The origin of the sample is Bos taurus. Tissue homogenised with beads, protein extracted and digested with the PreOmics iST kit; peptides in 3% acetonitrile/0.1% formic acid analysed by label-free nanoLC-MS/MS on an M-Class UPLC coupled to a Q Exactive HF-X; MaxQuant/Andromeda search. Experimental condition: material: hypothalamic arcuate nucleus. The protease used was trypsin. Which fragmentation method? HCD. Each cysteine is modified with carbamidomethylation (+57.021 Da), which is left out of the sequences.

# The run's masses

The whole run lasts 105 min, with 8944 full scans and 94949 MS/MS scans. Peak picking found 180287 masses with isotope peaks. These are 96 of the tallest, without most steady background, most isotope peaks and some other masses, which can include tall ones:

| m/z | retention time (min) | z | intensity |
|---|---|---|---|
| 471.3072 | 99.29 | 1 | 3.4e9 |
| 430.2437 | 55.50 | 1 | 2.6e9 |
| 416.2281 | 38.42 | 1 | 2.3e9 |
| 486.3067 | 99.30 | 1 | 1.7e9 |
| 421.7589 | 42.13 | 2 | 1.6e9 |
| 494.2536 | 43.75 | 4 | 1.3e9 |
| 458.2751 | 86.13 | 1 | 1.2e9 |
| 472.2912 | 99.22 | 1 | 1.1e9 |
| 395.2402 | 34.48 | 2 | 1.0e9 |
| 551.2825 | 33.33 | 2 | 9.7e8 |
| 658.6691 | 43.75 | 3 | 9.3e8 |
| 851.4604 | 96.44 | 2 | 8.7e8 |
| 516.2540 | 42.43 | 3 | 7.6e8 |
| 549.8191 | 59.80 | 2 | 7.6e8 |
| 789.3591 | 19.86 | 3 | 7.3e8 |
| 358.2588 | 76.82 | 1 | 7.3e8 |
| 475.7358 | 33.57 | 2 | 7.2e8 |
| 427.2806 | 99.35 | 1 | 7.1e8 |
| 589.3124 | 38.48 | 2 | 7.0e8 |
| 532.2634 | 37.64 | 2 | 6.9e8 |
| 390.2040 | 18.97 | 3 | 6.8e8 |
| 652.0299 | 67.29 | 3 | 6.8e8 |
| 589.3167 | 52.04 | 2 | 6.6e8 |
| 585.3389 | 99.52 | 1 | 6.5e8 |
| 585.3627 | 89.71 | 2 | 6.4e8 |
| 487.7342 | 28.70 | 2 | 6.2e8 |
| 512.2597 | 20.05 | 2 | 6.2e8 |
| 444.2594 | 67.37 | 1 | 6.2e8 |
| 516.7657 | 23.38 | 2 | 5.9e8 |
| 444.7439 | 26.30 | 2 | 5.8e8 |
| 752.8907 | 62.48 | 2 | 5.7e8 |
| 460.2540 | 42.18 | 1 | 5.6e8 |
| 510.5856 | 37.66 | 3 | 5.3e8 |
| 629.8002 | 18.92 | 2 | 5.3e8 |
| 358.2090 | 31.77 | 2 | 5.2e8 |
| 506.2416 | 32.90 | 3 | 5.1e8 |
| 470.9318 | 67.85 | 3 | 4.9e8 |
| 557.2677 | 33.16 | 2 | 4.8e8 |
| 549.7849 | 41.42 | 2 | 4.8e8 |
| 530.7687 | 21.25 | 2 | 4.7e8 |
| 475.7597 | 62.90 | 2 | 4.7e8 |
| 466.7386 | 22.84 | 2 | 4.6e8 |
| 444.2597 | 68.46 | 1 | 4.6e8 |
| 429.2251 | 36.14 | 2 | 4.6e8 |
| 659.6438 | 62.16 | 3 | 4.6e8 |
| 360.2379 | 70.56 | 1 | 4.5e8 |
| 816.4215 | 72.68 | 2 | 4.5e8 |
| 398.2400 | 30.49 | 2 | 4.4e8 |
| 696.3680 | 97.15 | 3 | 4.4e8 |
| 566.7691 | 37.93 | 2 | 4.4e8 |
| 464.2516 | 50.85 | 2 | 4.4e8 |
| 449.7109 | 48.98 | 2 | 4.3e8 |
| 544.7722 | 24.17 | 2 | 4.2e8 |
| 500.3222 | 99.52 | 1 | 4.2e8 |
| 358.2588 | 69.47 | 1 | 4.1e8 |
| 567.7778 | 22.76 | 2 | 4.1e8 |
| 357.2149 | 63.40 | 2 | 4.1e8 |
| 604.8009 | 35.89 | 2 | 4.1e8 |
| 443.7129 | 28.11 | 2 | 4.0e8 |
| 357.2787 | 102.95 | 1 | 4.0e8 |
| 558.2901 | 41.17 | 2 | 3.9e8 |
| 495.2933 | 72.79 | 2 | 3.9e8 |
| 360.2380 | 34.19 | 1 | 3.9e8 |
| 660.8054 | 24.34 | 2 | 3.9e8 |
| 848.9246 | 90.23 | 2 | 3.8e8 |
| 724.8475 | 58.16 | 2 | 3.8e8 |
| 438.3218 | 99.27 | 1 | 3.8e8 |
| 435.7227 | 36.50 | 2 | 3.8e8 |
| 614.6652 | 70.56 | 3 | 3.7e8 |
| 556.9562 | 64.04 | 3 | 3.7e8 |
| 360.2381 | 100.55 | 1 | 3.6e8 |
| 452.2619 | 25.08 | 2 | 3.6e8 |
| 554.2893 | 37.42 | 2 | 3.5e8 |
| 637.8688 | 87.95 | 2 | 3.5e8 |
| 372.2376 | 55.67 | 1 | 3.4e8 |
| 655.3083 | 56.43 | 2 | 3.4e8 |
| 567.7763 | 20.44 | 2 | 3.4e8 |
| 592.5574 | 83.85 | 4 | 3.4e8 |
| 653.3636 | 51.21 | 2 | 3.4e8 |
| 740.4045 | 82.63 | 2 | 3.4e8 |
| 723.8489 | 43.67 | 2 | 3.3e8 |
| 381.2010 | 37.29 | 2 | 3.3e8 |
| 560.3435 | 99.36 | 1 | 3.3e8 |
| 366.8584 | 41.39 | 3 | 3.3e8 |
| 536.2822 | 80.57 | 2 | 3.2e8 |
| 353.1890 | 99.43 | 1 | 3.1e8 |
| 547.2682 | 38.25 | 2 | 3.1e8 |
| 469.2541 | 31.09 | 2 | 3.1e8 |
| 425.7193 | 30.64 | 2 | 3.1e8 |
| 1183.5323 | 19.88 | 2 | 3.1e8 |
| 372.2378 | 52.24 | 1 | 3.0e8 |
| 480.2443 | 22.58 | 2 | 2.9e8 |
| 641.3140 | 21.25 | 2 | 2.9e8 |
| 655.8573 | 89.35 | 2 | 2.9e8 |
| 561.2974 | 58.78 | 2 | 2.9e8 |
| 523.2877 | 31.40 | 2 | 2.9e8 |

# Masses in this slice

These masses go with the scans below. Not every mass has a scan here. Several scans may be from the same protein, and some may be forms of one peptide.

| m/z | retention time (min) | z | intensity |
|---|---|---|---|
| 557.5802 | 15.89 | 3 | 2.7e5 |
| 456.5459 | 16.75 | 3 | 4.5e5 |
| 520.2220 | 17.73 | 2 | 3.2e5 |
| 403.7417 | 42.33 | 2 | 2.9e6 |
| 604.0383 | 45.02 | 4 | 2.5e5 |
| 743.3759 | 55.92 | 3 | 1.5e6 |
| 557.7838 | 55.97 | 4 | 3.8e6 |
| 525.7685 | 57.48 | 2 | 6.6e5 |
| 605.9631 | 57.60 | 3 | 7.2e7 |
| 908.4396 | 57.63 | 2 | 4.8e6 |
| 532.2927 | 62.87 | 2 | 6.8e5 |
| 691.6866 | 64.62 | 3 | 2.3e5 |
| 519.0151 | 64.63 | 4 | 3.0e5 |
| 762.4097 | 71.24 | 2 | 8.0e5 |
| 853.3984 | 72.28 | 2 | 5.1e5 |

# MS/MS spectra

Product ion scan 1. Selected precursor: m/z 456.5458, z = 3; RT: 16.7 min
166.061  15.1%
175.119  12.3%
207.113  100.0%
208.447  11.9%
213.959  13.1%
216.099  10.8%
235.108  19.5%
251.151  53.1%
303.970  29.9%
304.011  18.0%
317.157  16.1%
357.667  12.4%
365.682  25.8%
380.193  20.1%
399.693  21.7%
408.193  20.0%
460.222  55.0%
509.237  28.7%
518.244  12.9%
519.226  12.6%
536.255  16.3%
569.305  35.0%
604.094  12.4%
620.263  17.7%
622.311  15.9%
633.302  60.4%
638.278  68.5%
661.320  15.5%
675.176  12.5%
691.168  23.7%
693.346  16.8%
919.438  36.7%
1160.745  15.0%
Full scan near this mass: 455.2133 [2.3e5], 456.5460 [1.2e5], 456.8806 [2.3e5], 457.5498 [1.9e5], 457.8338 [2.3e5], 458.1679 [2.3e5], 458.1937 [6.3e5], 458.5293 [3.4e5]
What it could be:
1. LHEEEPPQNM[Oxidation]K 0.99
From: Eukaryotic translation initiation factor 2A (EIF2A, A0AAA9SB04)
Fragment ions:
251.151 b2
317.157 y5^2
365.682 y6^2
380.193 b3
408.193 y3
509.237 b4
518.244 y4-H2O
519.226 y4-NH3
536.255 y4
569.305 y5-CH4SO
620.263 b5-H2O
633.302 y5
638.278 b5

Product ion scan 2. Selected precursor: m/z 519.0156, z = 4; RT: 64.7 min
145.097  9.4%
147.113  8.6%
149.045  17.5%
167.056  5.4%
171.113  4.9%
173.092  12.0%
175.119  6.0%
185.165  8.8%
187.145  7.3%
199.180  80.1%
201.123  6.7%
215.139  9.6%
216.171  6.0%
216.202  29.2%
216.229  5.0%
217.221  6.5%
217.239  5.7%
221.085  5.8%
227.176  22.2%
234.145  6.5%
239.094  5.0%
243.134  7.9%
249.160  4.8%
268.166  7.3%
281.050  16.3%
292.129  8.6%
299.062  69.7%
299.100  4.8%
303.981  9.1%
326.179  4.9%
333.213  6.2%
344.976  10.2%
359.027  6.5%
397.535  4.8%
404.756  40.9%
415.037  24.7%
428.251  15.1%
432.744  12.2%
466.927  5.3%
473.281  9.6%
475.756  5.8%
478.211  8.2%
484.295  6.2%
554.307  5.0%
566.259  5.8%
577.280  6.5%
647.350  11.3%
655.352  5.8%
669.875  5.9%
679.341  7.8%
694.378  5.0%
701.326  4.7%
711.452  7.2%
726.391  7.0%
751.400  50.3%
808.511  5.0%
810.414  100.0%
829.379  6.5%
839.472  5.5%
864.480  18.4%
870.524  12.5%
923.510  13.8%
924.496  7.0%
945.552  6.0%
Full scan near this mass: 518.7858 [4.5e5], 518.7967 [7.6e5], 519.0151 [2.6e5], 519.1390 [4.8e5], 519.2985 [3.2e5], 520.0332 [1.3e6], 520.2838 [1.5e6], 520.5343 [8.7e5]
What it could be:
1. ISRDDNQYLELATLEHR 0.90
From: Mitochondrial potassium channel (CCDC51, Q5E9Q3)
Fragment ions:
175.119 y1
201.123 b2
475.756 y8-H2O^2
554.307 y4
655.352 y5
701.326 b6
726.391 y6
829.379 b7
839.472 y7

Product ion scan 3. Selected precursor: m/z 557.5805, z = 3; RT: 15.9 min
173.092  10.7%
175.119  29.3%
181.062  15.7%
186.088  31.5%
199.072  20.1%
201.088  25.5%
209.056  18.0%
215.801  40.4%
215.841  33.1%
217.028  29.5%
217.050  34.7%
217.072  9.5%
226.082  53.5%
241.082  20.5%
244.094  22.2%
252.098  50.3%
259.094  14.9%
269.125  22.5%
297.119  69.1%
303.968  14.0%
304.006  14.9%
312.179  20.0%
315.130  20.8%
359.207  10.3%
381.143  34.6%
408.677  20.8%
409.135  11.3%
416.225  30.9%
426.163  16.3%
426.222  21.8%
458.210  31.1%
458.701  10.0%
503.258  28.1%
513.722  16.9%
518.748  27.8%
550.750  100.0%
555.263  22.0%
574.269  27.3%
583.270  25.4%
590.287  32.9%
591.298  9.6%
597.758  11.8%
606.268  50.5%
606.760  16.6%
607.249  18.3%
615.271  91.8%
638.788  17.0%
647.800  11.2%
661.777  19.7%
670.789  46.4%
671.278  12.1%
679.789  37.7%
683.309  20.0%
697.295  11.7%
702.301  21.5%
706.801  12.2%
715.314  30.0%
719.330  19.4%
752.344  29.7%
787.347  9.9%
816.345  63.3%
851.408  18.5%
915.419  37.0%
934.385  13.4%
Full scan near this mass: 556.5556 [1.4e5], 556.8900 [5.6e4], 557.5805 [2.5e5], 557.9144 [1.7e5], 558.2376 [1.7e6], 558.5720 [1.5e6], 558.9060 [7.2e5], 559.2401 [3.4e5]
What it could be:
1. ETQHEPTEESSGPSR 0.90
From: Transforming acidic coiled-coil containing protein 2 (TACC2, A0A3Q1N9Q2)
Fragment ions:
175.119 y1
359.207 y3
416.225 y4
503.258 y5
590.287 y6
607.249 b5-H2O
702.301 y7-NH3
719.330 y7
934.385 b8-H2O
Further peaks fit a co-eluting peptide: ENAEEGQVNM[Oxidation]ENHR/3 at m/z 558.24, with b2 244.094, y2 312.179, b3 315.130, y3 426.222, y4 555.263, y6 816.345

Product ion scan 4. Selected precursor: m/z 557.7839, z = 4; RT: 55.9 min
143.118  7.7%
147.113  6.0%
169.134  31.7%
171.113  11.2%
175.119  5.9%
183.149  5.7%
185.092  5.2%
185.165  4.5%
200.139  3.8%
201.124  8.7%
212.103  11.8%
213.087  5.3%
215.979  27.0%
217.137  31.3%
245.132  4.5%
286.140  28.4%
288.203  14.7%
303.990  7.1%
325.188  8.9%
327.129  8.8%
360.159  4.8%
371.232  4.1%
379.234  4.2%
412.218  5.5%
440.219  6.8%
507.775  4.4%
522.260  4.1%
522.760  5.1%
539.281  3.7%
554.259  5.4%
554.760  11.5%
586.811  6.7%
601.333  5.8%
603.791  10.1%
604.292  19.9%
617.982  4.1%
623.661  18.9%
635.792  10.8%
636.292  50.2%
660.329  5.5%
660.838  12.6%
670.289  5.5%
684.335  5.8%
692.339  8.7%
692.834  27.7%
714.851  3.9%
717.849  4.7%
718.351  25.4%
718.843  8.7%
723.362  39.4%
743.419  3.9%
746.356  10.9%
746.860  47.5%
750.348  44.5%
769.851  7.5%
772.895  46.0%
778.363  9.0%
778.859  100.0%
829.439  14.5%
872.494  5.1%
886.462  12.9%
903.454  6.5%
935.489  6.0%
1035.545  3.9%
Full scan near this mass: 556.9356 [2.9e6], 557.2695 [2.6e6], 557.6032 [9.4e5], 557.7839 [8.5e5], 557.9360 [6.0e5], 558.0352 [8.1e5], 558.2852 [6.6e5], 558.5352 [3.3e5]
What it could be:
1. IMDPNIVGSEHYDVARGVQK 0.99
From: ATP synthase F(1) complex catalytic subunit beta, mitochondrial (ATP5F1B, P00829)
Fragment ions:
147.113 y1
217.137 a2
245.132 b2
286.140 int(DVA)
325.188 int(PNI)
327.129 int(DPN)
360.159 b3
379.234 y7^2
586.811 y10^2
623.661 y17^3
684.335 b6
714.851 y13-NH3^2
723.362 y13^2
772.895 y14^2
829.439 y15^2
872.494 y8
886.462 y16^2
1035.545 y9

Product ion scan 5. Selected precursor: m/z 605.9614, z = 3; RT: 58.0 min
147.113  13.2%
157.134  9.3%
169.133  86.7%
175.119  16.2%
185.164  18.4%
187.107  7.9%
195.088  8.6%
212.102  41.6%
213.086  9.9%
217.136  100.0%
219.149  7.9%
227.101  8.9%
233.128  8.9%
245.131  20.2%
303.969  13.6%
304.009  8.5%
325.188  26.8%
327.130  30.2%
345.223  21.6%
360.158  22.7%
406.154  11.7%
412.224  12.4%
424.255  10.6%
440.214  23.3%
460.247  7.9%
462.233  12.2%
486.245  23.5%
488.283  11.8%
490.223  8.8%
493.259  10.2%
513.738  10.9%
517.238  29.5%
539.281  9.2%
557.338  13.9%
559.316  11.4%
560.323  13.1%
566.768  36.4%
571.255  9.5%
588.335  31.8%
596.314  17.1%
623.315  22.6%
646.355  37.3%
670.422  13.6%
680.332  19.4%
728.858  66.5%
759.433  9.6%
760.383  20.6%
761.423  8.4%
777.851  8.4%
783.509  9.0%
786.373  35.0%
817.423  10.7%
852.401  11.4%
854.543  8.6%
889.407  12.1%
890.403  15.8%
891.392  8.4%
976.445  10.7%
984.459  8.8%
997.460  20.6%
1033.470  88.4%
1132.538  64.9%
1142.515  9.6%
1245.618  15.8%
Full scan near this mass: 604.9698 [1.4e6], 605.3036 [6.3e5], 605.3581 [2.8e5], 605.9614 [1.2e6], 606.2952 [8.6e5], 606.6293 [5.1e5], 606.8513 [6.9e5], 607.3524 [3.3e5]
Relative to scan 4, this peptide measures about 412.24 Da lighter. Shared peaks include that scan's b2 and b3. Moved by the same mass, divided by the ion's charge: that scan's y8 to 460.247 (y4 here), y9 to 623.315 (y5 here), y13^2 to 517.238 (y9^2 here), y14^2 to 566.768 (y10^2 here), y16^2 to 680.332 (y12^2 here).
What it could be:
1. IMDPNIVGSEHYDVAR 0.99
From: ATP synthase F(1) complex catalytic subunit beta, mitochondrial (ATP5F1B, P00829)
Fragment ions:
175.119 y1
212.102 int(PN)
213.086 int(DP)
217.136 a2
245.131 b2
325.188 int(PNI)
327.130 int(DPN)
345.223 y3
360.158 b3
424.255 int(PNIV)
440.214 int(DPNI)
460.247 y4
486.245 y13^3
517.238 y9^2
566.768 y10^2
571.255 b5
623.315 y5
680.332 y12^2
728.858 y13^2
760.383 y6
777.851 y14-NH3^2
786.373 y14^2
889.407 y7
976.445 y8
1033.470 y9
1132.538 y10
1245.618 y11
Further peaks fit a co-eluting peptide: ETQALILAPTR/2 at m/z 606.85, with y5 557.338, y6 670.422, y7 783.509, y8 854.543

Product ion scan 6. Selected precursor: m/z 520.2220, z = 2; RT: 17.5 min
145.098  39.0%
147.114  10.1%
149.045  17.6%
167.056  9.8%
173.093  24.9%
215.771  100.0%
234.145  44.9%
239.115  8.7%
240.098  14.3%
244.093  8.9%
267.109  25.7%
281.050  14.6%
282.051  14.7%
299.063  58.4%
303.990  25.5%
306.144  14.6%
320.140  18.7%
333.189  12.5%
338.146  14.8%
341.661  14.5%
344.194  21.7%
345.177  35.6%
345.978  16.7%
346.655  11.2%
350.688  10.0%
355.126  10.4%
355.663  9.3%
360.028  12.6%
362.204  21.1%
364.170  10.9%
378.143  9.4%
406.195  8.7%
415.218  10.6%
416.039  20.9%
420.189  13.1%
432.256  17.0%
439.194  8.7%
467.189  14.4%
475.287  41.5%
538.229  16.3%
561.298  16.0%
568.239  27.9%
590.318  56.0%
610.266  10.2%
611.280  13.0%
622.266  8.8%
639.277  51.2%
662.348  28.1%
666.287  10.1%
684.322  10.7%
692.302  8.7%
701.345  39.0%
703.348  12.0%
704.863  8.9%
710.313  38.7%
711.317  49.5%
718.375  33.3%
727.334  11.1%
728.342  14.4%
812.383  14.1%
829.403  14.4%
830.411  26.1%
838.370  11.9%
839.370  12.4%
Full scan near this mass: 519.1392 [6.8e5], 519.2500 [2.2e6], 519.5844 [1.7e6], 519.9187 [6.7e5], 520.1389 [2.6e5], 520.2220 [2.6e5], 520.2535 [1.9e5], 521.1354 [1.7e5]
What it could be:
1. DDM[Oxidation]TEVTGR 0.90
From: a variant or close relative of Protein argonaute-3 (AGO3, Q6T5B7)
Fragment ions:
333.189 y3
432.256 y4
561.298 y5
662.348 y6
Further peaks fit a co-eluting peptide: TAEHEAAQQDLQSK/3 at m/z 519.25, with y1 147.114, b2 173.093, y2 234.145, y3 362.204, b4 439.194, y4 475.287, b5 568.239, y5 590.318, b6 639.277, b7 710.313, y6 718.375, b8 838.370

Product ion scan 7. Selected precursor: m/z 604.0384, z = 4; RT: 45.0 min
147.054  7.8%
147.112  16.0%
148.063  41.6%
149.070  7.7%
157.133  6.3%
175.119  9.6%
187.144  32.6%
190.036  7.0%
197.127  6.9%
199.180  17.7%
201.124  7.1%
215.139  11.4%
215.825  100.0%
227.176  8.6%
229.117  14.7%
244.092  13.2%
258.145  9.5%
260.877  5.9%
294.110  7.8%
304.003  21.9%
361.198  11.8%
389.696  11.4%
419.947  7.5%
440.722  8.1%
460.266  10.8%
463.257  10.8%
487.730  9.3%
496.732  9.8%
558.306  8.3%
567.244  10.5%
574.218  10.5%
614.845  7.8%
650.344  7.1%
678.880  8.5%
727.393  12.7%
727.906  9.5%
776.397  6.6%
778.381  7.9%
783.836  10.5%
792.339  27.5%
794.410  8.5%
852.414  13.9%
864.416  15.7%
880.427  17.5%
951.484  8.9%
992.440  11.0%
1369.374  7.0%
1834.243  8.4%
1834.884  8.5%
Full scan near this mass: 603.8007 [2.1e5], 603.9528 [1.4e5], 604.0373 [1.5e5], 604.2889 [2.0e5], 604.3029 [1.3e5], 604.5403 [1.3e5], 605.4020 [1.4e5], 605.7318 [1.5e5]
What it could be: no reliable match

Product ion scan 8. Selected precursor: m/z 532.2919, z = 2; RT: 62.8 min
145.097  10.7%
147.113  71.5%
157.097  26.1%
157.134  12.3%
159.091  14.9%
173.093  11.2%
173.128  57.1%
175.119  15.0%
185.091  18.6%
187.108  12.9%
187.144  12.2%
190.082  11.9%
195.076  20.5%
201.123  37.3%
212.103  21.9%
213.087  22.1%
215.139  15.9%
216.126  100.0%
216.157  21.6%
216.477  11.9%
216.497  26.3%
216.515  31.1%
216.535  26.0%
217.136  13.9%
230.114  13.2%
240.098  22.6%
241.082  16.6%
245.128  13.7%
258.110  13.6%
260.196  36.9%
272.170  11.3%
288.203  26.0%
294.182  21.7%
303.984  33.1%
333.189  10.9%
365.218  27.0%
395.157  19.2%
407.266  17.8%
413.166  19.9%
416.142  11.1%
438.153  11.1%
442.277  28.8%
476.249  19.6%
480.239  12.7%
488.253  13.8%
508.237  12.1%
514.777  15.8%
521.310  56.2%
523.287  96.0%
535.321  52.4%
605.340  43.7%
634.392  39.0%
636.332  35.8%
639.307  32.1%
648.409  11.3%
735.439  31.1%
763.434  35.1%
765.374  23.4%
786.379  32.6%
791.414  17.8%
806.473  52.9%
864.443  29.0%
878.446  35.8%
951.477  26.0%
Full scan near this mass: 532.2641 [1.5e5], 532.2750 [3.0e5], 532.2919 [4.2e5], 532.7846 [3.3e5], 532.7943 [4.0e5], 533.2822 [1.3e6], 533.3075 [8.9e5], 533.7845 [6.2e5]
What it could be:
1. QEATINFLK 0.99
From: Leucine zipper protein 2 (LUZP2, A0AAA9SFB0)
Fragment ions:
147.113 y1
230.114 a2
240.098 b2-H2O
241.082 b2-NH3
258.110 b2
260.196 y2
407.266 y3
413.166 b4-NH3
476.249 int(TINF)
521.310 y4
523.287 prec-H2O^2
634.392 y5
639.307 b6-H2O
735.439 y6
786.379 b7-H2O
806.473 y7
Further peaks fit a co-eluting peptide: LSVEGFAVDK/2 at m/z 532.78, with b2 201.123, y6 636.332, y7 765.374, y8 864.443, y9 951.477

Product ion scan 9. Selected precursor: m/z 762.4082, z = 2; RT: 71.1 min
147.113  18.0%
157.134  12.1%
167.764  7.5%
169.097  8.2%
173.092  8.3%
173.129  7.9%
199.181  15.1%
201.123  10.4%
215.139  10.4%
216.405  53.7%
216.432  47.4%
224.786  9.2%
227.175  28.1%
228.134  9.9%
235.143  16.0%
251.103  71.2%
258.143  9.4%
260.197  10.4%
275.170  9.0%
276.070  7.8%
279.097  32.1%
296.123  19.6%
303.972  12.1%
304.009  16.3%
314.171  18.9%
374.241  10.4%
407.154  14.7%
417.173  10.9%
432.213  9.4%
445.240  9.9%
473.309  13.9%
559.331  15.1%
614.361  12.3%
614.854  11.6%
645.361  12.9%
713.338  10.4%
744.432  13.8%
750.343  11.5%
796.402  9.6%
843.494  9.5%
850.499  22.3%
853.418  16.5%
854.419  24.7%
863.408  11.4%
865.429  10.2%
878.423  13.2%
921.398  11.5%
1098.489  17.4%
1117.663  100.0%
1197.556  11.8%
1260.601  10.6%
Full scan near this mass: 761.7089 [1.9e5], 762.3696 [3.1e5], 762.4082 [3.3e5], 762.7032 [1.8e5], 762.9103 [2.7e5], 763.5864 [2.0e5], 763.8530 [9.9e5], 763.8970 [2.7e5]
What it could be:
1. DYQPGITYIVVQK 0.99
From: Protein argonaute-3 (AGO3, Q6T5B7)
Fragment ions:
147.113 y1
251.103 a2
258.143 y2-NH3
275.170 y2
279.097 b2
374.241 y3
407.154 b3
473.309 y4
559.331 y10^2
614.361 y11-H2O^2
614.854 y11-NH3^2
645.361 int(PGITYI)
850.499 y7
921.398 b8-NH3
1117.663 y10

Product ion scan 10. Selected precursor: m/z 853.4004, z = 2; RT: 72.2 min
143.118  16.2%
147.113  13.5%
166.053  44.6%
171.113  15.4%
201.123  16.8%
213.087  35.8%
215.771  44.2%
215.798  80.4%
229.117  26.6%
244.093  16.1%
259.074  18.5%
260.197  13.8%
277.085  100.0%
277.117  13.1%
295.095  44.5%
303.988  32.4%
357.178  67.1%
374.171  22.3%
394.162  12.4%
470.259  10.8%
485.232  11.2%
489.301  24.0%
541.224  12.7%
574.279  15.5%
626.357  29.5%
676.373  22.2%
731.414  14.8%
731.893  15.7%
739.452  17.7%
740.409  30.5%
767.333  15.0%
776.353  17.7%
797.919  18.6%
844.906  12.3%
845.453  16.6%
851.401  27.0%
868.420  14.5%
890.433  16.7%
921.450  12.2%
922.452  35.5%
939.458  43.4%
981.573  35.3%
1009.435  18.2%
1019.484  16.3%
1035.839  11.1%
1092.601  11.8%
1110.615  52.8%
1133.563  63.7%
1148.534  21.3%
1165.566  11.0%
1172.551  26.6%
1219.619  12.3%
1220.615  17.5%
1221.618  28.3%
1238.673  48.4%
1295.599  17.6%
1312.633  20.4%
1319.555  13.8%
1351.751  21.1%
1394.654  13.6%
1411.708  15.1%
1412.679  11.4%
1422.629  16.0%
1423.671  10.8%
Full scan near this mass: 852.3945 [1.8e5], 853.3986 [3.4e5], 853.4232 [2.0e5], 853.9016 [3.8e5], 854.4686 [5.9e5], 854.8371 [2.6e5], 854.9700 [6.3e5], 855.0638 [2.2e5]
What it could be:
1. QFAAIHAEAPEFVEM[Oxidation] 0.75
From: ATP synthase F(1) complex catalytic subunit beta, mitochondrial (ATP5F1B, P00829), if the peptide is right
Fragment ions:
166.053 y1
277.085 y2-H2O
295.095 y2
374.171 int(PEF)
394.162 y3
541.224 y4
574.279 b11-H2O^2
767.333 y6
851.401 b8-NH3
868.420 b8
921.450 b9-H2O
922.452 b9-NH3
939.458 b9
1019.484 b10-NH3
1148.534 b11-NH3
1165.566 b11
1295.599 b12-NH3
1312.633 b12
1394.654 b13-NH3
1411.708 b13
1412.679 y13-H2O

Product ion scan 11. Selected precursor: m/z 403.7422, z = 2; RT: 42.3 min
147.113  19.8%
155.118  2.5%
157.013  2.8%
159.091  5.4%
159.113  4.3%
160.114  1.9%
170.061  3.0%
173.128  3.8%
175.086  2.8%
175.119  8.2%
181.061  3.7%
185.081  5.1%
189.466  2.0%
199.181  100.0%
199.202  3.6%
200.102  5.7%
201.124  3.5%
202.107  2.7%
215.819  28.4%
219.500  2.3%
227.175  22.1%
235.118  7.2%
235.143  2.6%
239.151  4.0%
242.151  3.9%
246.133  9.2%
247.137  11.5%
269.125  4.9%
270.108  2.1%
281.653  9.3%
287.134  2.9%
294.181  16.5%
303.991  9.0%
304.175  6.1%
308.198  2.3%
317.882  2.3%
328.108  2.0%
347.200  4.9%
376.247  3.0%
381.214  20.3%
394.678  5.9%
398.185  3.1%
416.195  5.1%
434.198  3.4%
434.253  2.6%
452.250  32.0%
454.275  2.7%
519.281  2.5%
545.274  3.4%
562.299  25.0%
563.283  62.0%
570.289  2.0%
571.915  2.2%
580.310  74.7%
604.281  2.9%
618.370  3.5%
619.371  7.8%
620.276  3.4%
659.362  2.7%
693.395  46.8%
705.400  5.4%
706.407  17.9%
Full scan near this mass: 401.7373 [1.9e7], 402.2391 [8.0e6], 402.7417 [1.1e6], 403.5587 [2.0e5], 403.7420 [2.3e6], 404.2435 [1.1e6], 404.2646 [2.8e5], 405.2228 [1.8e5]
What it could be:
1. LLQASFK 0.95
From: Microtubule-associated protein RP/EB family member 2 (MAPRE2, Q3SZP2)
Fragment ions:
147.113 y1
199.181 a2
200.102 int(QA)
227.175 b2
242.151 int(LQ)
269.125 int(QAS-H2O)
281.653 y5-H2O^2
287.134 int(QAS)
294.181 y2
347.200 y6^2
381.214 y3
452.250 y4
562.299 y5-H2O
563.283 y5-NH3
580.310 y5
693.395 y6

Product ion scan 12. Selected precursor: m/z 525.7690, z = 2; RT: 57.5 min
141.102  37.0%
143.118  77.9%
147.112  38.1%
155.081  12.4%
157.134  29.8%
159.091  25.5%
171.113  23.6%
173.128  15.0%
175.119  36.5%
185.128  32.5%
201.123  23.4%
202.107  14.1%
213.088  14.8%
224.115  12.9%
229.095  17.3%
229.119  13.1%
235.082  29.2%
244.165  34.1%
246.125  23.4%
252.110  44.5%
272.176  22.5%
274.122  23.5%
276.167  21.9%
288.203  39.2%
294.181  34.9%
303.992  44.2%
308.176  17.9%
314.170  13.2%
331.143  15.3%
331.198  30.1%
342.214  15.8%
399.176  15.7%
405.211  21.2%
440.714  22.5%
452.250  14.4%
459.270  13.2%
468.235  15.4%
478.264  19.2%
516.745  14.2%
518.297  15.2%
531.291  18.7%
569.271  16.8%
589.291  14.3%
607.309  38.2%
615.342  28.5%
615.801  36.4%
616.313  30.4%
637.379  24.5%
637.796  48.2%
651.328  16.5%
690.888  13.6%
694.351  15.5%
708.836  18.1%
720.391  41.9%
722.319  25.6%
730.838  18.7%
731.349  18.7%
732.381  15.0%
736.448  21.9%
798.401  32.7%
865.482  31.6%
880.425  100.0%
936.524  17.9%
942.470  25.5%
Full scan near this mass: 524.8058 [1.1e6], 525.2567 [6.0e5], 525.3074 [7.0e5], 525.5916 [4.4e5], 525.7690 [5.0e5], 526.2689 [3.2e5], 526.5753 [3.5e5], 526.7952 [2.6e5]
What it could be:
1. AVCLEFSPK 0.99
From: Eukaryotic translation initiation factor 2A (EIF2A, A0AAA9SB04)
Fragment ions:
143.118 a2
147.112 y1
171.113 b2
244.165 y2
314.170 y3-NH3
331.143 b3
331.198 y3
440.714 y7^2
478.264 y4
589.291 y5-H2O
607.309 y5
720.391 y6
880.425 y7

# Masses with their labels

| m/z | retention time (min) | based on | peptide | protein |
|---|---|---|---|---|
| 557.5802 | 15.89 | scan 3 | ETQHEPTEESSGPSR | TACC2 |
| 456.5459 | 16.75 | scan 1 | LHEEEPPQNM[Oxidation]K | EIF2A |
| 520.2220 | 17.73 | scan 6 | DDM[Oxidation]TEVTGR | a variant or close relative of AGO3 |
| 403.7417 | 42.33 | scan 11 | LLQASFK | MAPRE2 |
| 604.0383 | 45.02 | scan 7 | not assigned | - |
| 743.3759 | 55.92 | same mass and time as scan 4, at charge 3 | IMDPNIVGSEHYDVARGVQK | ATP5F1B |
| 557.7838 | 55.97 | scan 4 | IMDPNIVGSEHYDVARGVQK | ATP5F1B |
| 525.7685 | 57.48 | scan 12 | AVCLEFSPK | EIF2A |
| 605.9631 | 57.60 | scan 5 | IMDPNIVGSEHYDVAR | ATP5F1B |
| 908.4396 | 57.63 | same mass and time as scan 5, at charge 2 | IMDPNIVGSEHYDVAR | ATP5F1B |
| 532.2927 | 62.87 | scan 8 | QEATINFLK | LUZP2 |
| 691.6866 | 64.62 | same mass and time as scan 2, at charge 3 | ISRDDNQYLELATLEHR | CCDC51 |
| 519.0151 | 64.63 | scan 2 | ISRDDNQYLELATLEHR | CCDC51 |
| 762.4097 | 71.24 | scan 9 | DYQPGITYIVVQK | AGO3 |
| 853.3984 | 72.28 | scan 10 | QFAAIHAEAPEFVEM[Oxidation] (uncertain) | ATP5F1B, if the peptide is right |

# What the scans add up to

- Scans 1 and 12: 2 peptides of Eukaryotic translation initiation factor 2A (EIF2A, A0AAA9SB04). These scans cover residues 78-86 and 461-471 of its 613 residues.
- Scans 4 and 5: 2 peptides of ATP synthase F(1) complex catalytic subunit beta, mitochondrial (ATP5F1B, P00829). These scans cover residues 407-426 of its 528 residues. Scan 10 may belong here too.
- Scans 6 and 9: 2 peptides of Protein argonaute-3 (AGO3, Q6T5B7) or of its close relatives.